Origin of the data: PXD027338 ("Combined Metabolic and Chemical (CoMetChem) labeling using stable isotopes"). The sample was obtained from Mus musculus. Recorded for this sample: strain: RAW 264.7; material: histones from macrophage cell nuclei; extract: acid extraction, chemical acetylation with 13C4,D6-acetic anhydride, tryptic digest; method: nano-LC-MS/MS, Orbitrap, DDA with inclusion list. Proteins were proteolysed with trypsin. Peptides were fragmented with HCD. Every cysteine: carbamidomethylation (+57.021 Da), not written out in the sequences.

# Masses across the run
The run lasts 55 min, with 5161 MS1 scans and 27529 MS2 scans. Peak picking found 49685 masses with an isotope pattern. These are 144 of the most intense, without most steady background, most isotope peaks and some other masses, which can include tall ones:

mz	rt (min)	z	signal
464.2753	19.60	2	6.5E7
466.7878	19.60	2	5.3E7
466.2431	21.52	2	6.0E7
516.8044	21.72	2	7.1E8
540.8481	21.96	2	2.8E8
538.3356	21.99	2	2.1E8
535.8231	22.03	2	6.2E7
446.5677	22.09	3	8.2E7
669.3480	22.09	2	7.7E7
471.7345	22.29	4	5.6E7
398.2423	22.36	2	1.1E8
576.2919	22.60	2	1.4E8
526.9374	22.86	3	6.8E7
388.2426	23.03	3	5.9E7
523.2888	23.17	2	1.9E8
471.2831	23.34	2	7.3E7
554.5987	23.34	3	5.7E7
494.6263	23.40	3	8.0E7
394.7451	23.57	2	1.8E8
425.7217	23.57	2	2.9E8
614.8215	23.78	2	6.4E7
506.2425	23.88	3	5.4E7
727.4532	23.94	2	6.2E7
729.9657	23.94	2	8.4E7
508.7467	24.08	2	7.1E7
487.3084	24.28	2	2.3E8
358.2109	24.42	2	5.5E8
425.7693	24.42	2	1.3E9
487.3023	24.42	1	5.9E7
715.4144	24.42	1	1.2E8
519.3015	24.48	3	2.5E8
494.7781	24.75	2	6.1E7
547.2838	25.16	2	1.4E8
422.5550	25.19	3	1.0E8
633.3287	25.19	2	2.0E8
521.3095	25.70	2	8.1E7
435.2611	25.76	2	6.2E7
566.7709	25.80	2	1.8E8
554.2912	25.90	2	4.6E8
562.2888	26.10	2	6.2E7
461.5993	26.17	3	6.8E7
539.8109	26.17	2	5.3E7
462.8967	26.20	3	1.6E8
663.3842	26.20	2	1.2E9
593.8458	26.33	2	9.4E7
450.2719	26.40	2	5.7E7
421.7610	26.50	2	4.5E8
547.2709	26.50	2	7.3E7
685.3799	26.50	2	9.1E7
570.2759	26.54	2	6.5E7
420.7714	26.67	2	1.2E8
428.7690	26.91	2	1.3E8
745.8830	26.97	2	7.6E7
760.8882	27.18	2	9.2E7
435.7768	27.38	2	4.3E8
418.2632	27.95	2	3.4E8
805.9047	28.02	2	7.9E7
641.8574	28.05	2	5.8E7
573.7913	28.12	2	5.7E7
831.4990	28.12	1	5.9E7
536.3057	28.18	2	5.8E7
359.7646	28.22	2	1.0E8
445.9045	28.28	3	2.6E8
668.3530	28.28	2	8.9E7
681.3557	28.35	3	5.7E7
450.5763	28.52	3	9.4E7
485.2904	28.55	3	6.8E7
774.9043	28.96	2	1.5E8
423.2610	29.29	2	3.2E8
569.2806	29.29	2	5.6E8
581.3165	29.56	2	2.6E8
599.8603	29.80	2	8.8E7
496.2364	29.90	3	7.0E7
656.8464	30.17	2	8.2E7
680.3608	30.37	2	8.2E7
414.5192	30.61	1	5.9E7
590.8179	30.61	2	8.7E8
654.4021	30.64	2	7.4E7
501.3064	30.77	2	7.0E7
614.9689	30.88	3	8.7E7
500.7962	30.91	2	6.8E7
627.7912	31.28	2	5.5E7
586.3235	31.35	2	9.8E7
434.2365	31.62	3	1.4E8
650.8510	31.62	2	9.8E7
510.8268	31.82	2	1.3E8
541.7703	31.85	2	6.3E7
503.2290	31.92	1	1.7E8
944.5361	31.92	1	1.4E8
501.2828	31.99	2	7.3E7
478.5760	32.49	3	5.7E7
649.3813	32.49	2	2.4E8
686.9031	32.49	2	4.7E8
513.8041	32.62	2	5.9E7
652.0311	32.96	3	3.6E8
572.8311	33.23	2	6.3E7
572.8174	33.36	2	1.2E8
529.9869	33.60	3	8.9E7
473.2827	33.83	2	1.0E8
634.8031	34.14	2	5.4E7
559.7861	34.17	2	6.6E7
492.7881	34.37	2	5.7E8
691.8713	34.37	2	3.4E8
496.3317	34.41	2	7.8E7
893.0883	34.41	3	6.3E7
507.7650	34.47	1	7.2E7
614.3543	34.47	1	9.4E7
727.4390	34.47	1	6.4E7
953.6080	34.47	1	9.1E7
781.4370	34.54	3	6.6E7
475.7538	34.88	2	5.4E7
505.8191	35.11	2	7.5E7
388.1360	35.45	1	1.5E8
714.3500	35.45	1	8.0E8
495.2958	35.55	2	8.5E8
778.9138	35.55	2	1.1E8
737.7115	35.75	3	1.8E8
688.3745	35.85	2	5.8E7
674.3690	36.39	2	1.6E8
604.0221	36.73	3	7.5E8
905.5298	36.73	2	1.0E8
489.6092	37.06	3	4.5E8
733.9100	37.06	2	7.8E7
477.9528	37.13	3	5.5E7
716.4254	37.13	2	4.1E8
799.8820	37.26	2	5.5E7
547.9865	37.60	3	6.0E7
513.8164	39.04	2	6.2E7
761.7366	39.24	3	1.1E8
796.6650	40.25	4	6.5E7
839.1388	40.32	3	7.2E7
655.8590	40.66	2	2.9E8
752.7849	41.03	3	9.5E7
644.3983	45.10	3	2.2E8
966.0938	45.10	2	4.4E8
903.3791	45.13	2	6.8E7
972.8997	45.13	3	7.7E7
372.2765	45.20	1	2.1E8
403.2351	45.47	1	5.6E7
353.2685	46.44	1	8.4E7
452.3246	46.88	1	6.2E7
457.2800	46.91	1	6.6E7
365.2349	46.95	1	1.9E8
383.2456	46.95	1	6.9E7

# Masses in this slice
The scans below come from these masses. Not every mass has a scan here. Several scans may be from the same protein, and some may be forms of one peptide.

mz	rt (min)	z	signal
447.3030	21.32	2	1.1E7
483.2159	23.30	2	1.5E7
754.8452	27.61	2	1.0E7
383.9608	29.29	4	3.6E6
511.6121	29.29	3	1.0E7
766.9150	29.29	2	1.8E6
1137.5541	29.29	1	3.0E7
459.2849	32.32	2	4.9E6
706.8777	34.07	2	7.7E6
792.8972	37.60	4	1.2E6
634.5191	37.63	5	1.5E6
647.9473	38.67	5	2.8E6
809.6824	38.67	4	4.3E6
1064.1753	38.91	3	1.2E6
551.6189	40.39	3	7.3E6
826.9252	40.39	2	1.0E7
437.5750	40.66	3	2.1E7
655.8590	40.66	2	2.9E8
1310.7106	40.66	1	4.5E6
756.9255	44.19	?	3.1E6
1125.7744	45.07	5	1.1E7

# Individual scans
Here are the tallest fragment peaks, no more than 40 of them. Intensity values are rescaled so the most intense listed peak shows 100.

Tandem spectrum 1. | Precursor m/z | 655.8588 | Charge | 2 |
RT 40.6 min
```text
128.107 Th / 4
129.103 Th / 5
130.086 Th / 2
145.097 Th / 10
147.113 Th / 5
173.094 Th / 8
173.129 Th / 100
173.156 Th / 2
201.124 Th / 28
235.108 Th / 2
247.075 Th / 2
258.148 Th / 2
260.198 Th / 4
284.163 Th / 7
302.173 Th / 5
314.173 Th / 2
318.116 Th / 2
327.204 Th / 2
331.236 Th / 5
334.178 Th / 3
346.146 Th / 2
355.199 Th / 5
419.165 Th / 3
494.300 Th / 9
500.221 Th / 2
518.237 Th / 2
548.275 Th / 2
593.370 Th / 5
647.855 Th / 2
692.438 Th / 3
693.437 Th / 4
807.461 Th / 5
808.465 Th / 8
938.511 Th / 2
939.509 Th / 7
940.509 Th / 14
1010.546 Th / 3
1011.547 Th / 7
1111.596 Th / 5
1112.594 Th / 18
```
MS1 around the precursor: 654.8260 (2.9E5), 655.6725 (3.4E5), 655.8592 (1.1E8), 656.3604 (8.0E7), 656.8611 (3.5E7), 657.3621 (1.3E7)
ID: TVTAMDVVYALK
Confidence in the match: 99%
Peak labels:
- y_1, 147.113
- y_2, 260.198
- y_3, 331.236
- y_4, 494.300
- y_5, 593.370
- y_6, 692.438
- y_7, 807.461
- y_8, 938.511
- b_2, 201.124
- b_3, 302.173
- y_1-H2O, 129.103
- y_1-NH3, 130.086
- b_3-H2O, 284.163
- b_4-H2O, 355.199
- a_2, 173.129
- int(TA-CO), 145.097
- int(TA), 173.094
- int(YA), 235.108
- int(MD), 247.075
- int(DVV), 314.173
- int(AMD), 318.116
- int(VYA), 334.178
- int(MDV), 346.146

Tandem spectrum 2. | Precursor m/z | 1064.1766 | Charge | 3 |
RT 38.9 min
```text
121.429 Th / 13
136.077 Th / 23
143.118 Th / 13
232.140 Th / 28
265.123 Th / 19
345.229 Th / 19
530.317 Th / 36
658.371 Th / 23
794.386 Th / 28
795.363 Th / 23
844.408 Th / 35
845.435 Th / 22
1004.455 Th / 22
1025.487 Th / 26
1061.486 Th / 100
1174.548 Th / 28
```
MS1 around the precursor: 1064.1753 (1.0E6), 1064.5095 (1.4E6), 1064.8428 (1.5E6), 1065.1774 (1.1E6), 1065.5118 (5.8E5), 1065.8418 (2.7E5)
ID: VASGNDHLVMLTNDGDLYTLGCGEQGQLGR
Confidence in the match: 60%
Also possible: none of these (40%)
Peak labels:
- y_2, 232.140
- y_3, 345.229
- y_5, 530.317
- y_6, 658.371
- y_9, 1004.455
- y_10, 1061.486
- y_11, 1174.548
- b_8, 794.386
- a_2, 143.118
- imm(Y), 136.077

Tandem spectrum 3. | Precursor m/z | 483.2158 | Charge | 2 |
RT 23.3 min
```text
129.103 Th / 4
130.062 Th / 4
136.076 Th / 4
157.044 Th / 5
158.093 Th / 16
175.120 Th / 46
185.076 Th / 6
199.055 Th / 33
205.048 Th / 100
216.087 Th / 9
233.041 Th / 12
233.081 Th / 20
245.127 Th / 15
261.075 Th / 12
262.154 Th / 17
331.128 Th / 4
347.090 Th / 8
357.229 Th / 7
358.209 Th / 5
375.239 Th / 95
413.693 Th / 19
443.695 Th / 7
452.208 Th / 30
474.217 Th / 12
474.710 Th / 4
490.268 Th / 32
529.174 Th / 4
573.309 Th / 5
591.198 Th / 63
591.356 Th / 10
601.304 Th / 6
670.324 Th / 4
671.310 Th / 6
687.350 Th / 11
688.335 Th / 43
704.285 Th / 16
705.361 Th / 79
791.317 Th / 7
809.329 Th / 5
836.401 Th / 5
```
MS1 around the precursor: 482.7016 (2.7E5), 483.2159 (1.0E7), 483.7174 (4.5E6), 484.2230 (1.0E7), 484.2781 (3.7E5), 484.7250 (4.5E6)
ID: [+42.0106]-MDNGMLSR
Confidence in the match: 85%
Also possible: none of these (15%)
Peak labels:
- y_1, 175.120
- y_2, 262.154
- y_3, 375.239
- b_5, 591.198
- b_6, 704.285
- b_7, 791.317
- y_1-NH3, 158.093
- y_2-NH3, 245.127
- y_3-H2O, 357.229
- y_3-NH3, 358.209
- precursor-H2O(2+), 474.217
- precursor-NH3(2+), 474.710

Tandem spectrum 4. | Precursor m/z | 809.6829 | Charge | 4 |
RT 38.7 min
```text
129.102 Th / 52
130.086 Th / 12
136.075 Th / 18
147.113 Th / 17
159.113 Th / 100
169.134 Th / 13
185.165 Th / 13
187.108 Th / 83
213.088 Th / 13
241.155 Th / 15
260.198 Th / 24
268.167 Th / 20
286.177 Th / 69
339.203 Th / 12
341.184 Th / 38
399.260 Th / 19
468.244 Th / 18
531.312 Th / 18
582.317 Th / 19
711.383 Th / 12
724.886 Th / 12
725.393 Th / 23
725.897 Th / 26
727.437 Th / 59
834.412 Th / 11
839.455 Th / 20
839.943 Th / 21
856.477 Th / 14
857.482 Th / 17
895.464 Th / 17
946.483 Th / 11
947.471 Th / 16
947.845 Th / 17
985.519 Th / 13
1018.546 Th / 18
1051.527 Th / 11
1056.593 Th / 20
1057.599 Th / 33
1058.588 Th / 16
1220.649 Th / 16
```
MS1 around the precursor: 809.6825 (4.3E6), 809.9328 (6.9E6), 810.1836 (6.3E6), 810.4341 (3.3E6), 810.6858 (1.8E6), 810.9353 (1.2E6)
ID: SVVLMSHLGRPDGVPMPDKYSLEPVAAELK
Confidence in the match: 90%
Peak labels:
- y_1, 147.113
- y_2, 260.198
- y_5, 531.312
- y_7, 727.437
- y_8, 856.477
- y_10, 1056.593
- y_26(3+), 946.483
- b_2, 187.108
- b_3, 286.177
- b_4, 399.260
- b_14(2+), 724.886
- y_1-H2O, 129.102
- y_1-NH3, 130.086
- y_8-NH3, 839.455
- b_3-H2O, 268.167
- a_2, 159.113
- int(PD), 213.088
- int(PVAA), 339.203
- int(PDK), 341.184
- int(PVAAE), 468.244
- imm(Y), 136.075

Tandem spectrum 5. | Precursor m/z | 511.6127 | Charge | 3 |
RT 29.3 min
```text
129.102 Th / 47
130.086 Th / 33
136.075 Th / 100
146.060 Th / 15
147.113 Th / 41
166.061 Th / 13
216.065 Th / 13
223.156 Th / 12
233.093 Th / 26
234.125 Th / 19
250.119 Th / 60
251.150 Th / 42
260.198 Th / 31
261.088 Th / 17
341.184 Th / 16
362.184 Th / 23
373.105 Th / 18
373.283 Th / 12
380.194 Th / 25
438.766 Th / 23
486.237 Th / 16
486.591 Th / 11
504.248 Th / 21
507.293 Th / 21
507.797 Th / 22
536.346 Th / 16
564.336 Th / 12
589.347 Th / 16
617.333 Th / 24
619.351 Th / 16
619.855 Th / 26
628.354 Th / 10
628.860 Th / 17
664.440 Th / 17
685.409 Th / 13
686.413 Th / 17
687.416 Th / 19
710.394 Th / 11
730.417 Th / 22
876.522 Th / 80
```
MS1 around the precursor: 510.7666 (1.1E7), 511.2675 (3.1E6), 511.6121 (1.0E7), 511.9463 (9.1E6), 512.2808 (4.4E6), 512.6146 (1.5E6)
ID: NYELHPDKYILK
Confidence in the match: 99%
Peak labels:
- y_1, 147.113
- y_2, 260.198
- y_3, 373.283
- y_4, 536.346
- y_5, 664.440
- y_7, 876.522
- y_7(2+), 438.766
- y_8(2+), 507.293
- y_10(2+), 628.354
- y_1-H2O, 129.102
- y_1-NH3, 130.086
- y_10-H2O(2+), 619.351
- b_2-NH3, 261.088
- a_2, 250.119
- int(LH-CO), 223.156
- int(LH), 251.150
- int(PDK), 341.184
- int(ELH-H2O), 362.184
- int(ELH), 380.194
- int(PDKY), 504.248
- int(PDKYI), 617.333
- int(PDKYIL), 730.417
- imm(Y), 136.075
- y_8(2+) M+1, 507.797

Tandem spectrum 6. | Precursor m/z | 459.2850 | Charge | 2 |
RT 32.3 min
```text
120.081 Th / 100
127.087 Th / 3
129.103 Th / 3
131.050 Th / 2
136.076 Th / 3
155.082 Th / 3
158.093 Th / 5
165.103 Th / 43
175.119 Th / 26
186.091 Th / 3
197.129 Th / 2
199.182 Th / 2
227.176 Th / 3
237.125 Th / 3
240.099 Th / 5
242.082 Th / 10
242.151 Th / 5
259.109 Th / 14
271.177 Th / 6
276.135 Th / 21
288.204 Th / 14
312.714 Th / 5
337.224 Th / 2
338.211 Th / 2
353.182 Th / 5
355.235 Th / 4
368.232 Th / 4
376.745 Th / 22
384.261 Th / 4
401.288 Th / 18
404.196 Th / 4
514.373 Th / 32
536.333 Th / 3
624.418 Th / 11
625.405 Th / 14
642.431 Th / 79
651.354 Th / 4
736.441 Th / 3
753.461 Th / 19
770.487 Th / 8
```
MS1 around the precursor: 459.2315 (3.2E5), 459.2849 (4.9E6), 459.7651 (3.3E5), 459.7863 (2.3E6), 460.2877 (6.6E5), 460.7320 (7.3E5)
ID: FQQLLLR
Confidence in the match: 99%
Peak labels:
- y_1, 175.119
- y_2, 288.204
- y_3, 401.288
- y_4, 514.373
- y_5, 642.431
- y_6, 770.487
- b_2, 276.135
- b_3, 404.196
- y_1-NH3, 158.093
- y_2-NH3, 271.177
- y_3-NH3, 384.261
- y_5-NH3, 625.405
- y_6-NH3, 753.461
- b_2-NH3, 259.109
- int(LL-CO), 199.182
- int(LL), 227.176
- int(QL), 242.151
- int(QLL), 355.235
- imm(F), 120.081

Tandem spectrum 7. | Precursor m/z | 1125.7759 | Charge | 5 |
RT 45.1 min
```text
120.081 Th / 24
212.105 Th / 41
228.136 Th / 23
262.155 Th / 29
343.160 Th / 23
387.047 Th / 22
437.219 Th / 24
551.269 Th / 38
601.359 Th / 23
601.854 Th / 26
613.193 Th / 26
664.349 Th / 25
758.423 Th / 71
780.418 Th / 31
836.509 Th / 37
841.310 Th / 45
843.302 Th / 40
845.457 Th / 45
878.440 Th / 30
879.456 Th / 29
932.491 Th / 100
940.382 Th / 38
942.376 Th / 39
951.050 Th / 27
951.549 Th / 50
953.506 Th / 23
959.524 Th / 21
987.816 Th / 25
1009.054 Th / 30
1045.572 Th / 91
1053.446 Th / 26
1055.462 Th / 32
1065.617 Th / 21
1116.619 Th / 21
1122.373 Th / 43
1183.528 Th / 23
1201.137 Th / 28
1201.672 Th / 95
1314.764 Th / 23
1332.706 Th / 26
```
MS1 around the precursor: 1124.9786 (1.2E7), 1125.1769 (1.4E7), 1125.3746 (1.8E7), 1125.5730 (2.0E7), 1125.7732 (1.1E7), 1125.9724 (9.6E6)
ID: unassigned

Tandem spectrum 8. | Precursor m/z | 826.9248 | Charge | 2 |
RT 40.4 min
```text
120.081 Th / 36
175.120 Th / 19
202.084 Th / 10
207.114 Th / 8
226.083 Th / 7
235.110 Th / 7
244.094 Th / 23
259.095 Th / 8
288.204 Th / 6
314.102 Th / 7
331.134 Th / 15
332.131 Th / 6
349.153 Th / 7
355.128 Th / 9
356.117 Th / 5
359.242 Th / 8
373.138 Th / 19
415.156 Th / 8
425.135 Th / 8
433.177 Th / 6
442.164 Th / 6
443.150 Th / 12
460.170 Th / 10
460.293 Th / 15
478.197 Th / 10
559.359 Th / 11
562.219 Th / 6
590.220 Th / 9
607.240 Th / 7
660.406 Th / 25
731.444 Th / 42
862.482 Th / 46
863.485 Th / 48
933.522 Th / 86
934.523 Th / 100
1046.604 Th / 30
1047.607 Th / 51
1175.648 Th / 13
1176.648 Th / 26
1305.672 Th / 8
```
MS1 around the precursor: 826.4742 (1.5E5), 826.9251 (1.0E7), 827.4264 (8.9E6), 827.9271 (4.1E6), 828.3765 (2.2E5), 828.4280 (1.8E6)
ID: FSNEEIAMATVTALR
Confidence in the match: 99%
Peak labels:
- y_1, 175.120
- y_2, 288.204
- y_3, 359.242
- y_4, 460.293
- y_5, 559.359
- y_6, 660.406
- y_7, 731.444
- y_8, 862.482
- y_9, 933.522
- y_10, 1046.604
- y_11, 1175.648
- b_2, 235.110
- b_3, 349.153
- b_4, 478.197
- b_5, 607.240
- b_5-NH3, 590.220
- a_2, 207.114
- int(SN), 202.084
- int(NE-H2O), 226.083
- int(NE), 244.094
- int(EE), 259.095
- int(NEE-H2O), 355.128
- int(NEE), 373.138
- int(SNEE), 460.170
- imm(F), 120.081
- y_8 M+1, 863.485
- y_9 M+1, 934.523

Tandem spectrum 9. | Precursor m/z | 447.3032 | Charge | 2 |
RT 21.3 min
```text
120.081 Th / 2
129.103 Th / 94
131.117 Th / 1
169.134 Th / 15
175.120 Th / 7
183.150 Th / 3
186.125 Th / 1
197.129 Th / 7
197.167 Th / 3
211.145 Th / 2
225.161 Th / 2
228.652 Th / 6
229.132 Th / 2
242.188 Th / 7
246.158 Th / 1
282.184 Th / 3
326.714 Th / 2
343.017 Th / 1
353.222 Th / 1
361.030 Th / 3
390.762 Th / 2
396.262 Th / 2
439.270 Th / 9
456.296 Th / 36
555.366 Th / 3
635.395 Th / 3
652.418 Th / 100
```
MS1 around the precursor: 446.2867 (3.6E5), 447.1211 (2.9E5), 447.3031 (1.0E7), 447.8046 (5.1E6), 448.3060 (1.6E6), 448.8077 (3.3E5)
ID: LKPVPIAR
Confidence in the match: 99%
Peak labels:
- y_1, 175.120
- y_2, 246.158
- y_4, 456.296
- y_4(2+), 228.652
- y_5, 555.366
- y_6, 652.418
- y_6(2+), 326.714
- y_7(2+), 390.762
- b_2, 242.188
- y_2-NH3, 229.132
- y_4-NH3, 439.270
- y_6-NH3, 635.395
- b_2-NH3, 225.161
- b_4-NH3(2+), 211.145
- int(PV-CO), 169.134
- int(PV), 197.129
- int(PIA), 282.184

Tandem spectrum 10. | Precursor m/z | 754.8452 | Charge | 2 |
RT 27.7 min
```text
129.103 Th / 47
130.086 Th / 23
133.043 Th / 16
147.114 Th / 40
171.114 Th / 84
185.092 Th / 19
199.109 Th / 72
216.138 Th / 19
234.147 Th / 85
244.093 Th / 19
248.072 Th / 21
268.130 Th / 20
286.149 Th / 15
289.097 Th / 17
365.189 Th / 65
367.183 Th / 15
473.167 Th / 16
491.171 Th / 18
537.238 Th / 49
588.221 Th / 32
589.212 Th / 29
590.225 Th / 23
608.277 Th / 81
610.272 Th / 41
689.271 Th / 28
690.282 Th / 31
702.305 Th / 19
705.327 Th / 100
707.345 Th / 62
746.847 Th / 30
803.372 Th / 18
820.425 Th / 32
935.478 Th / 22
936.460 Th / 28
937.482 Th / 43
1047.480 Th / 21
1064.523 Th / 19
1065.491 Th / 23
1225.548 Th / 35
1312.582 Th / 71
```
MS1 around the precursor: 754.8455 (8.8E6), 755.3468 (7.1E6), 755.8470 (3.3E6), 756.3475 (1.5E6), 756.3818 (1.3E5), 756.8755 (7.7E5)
ID: TPSCQDIVAGDMSK
Confidence in the match: 99%
Peak labels:
- y_1, 147.114
- y_2, 234.147
- y_3, 365.189
- y_5, 537.238
- y_6, 608.277
- y_7, 707.345
- y_8, 820.425
- b_2, 199.109
- y_1-H2O, 129.103
- y_1-NH3, 130.086
- y_2-H2O, 216.138
- b_3-H2O, 268.130
- a_2, 171.114
- int(PS), 185.092
- int(QD), 244.093
- int(SC), 248.072
- int(CQ), 289.097
- imm(C(cam)), 133.043

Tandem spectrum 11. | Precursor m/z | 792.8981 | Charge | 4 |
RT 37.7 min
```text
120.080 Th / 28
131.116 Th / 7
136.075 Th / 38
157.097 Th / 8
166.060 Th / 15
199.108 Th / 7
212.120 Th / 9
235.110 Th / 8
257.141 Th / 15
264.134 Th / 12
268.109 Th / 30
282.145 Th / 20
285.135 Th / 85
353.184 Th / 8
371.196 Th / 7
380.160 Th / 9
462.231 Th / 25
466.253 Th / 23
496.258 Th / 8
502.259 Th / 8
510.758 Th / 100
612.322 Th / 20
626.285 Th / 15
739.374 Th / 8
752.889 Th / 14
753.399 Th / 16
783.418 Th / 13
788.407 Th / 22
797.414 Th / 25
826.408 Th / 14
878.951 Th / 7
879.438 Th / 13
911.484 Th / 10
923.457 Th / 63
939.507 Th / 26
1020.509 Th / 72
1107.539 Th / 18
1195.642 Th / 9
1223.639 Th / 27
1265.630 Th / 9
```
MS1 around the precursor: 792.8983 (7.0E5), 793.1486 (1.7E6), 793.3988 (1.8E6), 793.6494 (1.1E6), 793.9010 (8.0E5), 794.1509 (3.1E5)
ID: FHPLRGPFDGVPTTAYFSASPPSLCPHGR
Confidence in the match: 90%
Peak labels:
- y_4, 466.253
- y_5, 626.285
- y_6, 739.374
- y_7, 826.408
- y_8, 923.457
- y_8(2+), 462.231
- y_9, 1020.509
- y_9(2+), 510.758
- y_10, 1107.539
- b_2, 285.135
- b_11, 1223.639
- b_11(2+), 612.322
- b_15(2+), 797.414
- b_16(2+), 878.951
- b_14-H2O(2+), 752.889
- a_2, 257.141
- a_11, 1195.642
- int(GV), 157.097
- int(PT), 199.108
- int(AY), 235.110
- int(SPP-H2O), 264.134
- int(SPP), 282.145
- int(ASPP), 353.184
- int(PTTA), 371.196
- imm(F), 120.080
- imm(Y), 136.075

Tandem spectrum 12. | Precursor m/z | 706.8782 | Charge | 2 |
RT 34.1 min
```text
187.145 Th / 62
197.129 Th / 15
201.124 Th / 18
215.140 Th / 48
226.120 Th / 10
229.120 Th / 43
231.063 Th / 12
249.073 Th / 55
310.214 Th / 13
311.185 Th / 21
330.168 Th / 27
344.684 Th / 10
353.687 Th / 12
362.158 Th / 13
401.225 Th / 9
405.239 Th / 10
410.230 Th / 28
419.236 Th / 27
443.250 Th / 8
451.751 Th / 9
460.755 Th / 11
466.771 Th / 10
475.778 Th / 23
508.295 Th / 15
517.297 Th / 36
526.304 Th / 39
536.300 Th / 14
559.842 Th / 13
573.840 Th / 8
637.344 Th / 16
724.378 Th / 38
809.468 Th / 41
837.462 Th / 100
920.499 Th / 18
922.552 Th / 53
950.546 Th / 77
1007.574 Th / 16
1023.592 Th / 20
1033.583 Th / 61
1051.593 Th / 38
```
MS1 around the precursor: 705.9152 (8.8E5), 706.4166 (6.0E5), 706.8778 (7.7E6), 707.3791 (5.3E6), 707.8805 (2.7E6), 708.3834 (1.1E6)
ID: GPRPQTSLLTLDD
Confidence in the match: 99%
Peak labels:
- y_2, 249.073
- y_3, 362.158
- b_3, 311.185
- b_5, 536.300
- b_6, 637.344
- b_7, 724.378
- b_8, 837.462
- b_8(2+), 419.236
- b_9, 950.546
- b_9(2+), 475.778
- b_10, 1051.593
- b_10(2+), 526.304
- y_2-H2O, 231.063
- b_7-H2O(2+), 353.687
- b_8-H2O(2+), 410.230
- b_9-H2O(2+), 466.771
- b_10-H2O, 1033.583
- b_10-H2O(2+), 517.297
- b_11-H2O(2+), 573.840
- a_8, 809.468
- a_9, 922.552
- int(LT-CO), 187.145
- int(LT-H2O), 197.129
- int(SL), 201.124
- int(LT), 215.140
- int(PQ), 226.120
- int(LD), 229.120
- int(TLD), 330.168
- int(LTLD), 443.250

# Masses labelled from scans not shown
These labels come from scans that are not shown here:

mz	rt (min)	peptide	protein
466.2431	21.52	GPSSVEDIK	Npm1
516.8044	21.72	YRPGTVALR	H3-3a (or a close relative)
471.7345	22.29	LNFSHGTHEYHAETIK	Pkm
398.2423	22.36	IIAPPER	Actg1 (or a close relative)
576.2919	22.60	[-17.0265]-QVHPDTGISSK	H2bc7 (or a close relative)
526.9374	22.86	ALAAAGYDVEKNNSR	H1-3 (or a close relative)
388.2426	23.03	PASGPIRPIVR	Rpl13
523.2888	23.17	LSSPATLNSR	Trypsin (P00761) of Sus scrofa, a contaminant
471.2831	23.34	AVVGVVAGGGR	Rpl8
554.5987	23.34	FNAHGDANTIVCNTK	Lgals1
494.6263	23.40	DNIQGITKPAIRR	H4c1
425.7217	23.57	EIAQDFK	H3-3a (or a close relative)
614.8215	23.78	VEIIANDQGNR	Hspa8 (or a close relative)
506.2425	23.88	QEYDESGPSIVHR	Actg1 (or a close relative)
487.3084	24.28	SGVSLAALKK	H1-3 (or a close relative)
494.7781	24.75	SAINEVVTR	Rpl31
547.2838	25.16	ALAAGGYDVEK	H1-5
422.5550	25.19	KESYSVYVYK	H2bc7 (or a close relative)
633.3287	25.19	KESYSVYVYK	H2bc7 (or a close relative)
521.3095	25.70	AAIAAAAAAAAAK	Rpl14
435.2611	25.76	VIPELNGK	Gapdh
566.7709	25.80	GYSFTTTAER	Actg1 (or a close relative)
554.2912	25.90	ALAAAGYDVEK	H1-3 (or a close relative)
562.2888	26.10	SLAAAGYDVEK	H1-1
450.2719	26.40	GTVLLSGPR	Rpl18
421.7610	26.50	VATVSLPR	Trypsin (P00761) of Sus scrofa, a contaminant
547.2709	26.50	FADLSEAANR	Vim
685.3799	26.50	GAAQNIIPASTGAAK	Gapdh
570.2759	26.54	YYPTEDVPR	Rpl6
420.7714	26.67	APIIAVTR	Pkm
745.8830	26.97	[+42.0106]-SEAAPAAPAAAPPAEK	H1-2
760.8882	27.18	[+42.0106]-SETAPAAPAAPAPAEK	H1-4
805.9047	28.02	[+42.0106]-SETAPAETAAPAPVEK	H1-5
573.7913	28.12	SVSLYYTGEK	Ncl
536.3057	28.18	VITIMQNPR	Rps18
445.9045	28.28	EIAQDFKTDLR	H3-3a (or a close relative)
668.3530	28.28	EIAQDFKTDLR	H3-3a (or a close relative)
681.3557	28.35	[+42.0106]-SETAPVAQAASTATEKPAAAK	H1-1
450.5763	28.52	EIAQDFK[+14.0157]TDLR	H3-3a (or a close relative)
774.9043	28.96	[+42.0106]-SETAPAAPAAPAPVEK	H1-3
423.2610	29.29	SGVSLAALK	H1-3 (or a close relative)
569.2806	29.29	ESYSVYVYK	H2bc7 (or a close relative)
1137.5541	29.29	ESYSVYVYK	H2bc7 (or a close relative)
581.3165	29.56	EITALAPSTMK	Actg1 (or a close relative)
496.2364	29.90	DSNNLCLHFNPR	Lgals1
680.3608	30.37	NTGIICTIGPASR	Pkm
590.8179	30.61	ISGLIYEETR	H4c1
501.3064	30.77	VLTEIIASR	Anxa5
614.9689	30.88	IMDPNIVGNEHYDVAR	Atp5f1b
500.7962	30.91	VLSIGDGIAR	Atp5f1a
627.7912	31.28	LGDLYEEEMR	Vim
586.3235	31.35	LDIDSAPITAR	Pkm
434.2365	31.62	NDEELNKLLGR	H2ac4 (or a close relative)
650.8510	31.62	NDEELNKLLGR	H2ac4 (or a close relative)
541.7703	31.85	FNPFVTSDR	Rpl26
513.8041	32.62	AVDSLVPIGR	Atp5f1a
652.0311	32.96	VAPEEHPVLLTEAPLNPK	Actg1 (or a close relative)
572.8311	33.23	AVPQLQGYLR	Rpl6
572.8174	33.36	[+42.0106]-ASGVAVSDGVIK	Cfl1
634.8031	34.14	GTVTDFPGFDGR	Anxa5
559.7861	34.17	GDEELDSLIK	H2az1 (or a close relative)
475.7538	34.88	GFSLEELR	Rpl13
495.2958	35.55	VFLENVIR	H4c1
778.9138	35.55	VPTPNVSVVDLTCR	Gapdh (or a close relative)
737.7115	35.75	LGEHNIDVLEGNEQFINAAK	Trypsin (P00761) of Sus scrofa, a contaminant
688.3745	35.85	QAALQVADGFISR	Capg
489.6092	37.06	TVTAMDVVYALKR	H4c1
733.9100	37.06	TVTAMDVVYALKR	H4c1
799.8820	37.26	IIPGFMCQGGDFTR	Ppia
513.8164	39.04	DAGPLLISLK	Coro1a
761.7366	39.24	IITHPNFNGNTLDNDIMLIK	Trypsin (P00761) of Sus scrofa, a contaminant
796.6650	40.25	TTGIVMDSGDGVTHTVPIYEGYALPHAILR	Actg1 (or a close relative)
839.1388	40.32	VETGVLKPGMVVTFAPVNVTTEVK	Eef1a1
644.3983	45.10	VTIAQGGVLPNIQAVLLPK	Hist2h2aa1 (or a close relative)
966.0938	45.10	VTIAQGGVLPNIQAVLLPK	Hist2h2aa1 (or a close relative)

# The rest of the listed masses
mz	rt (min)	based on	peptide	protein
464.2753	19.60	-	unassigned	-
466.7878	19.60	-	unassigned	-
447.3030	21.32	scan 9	LKPVPIAR	Capg
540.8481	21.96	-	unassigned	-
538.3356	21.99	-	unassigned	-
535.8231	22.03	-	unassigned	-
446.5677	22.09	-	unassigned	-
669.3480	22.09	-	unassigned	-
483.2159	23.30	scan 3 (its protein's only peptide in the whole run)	[+42.0106]-MDNGMLSR	Gabra5 (rests on one peptide)
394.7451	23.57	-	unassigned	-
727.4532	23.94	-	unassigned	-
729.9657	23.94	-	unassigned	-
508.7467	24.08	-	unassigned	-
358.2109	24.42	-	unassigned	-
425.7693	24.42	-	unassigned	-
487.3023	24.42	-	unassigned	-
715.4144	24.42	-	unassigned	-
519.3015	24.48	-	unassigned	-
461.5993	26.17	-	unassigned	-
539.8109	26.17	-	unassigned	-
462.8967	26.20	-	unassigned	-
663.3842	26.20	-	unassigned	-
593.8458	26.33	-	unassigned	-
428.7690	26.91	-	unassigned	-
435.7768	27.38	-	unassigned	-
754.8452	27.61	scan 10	TPSCQDIVAGDMSK	Lsp1
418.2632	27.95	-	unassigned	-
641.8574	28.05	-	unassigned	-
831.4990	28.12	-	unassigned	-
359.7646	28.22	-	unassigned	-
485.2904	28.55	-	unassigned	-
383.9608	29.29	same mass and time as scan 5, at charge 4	NYELHPDKYILK	Ctsd
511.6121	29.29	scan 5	NYELHPDKYILK	Ctsd
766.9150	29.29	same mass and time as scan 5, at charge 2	NYELHPDKYILK	Ctsd
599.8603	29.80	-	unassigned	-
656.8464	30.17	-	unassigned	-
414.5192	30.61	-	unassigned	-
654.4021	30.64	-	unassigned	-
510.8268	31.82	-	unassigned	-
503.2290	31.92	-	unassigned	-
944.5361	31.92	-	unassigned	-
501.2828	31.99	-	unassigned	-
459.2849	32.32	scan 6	FQQLLLR	Pld4
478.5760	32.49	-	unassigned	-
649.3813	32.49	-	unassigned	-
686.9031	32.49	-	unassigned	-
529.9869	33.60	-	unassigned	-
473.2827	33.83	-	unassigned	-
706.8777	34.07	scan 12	GPRPQTSLLTLDD	Gag-Pol polyprotein (A0A7S8ZXC7)
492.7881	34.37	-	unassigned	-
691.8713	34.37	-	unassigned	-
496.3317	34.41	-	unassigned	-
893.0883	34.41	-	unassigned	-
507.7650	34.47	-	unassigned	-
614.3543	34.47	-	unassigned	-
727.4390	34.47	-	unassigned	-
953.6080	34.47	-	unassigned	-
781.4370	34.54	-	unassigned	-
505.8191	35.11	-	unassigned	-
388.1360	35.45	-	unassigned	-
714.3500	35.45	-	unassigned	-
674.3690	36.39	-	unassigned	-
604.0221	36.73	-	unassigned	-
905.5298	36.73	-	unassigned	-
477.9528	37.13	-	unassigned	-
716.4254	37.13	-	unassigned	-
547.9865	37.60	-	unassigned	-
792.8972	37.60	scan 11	FHPLRGPFDGVPTTAYFSASPPSLCPHGR	Pld4
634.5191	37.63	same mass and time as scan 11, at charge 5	FHPLRGPFDGVPTTAYFSASPPSLCPHGR	Pld4
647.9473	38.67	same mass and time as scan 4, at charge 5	SVVLMSHLGRPDGVPMPDKYSLEPVAAELK	Pgk1
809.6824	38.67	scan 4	SVVLMSHLGRPDGVPMPDKYSLEPVAAELK	Pgk1
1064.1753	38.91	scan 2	VASGNDHLVMLTNDGDLYTLGCGEQGQLGR (uncertain)	Rcc1, if the peptide is right
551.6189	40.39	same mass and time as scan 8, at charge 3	FSNEEIAMATVTALR	Aldoa
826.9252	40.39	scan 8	FSNEEIAMATVTALR	Aldoa
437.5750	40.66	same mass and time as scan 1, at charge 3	TVTAMDVVYALK	H4c1
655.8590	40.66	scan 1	TVTAMDVVYALK	H4c1
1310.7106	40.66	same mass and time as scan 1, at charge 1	TVTAMDVVYALK	H4c1
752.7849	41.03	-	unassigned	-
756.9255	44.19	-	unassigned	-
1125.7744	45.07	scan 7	unassigned	-
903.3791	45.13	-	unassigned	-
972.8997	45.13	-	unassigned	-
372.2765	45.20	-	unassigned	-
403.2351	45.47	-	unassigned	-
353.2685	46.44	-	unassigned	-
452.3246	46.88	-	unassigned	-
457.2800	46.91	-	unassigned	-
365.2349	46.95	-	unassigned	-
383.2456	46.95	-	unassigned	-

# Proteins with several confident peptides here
- Scans 6 and 11: 2 peptides of 5'-3' exonuclease PLD4 (Pld4, Q8BG07). These scans cover residues 162-168 and 287-315 of its 503 residues.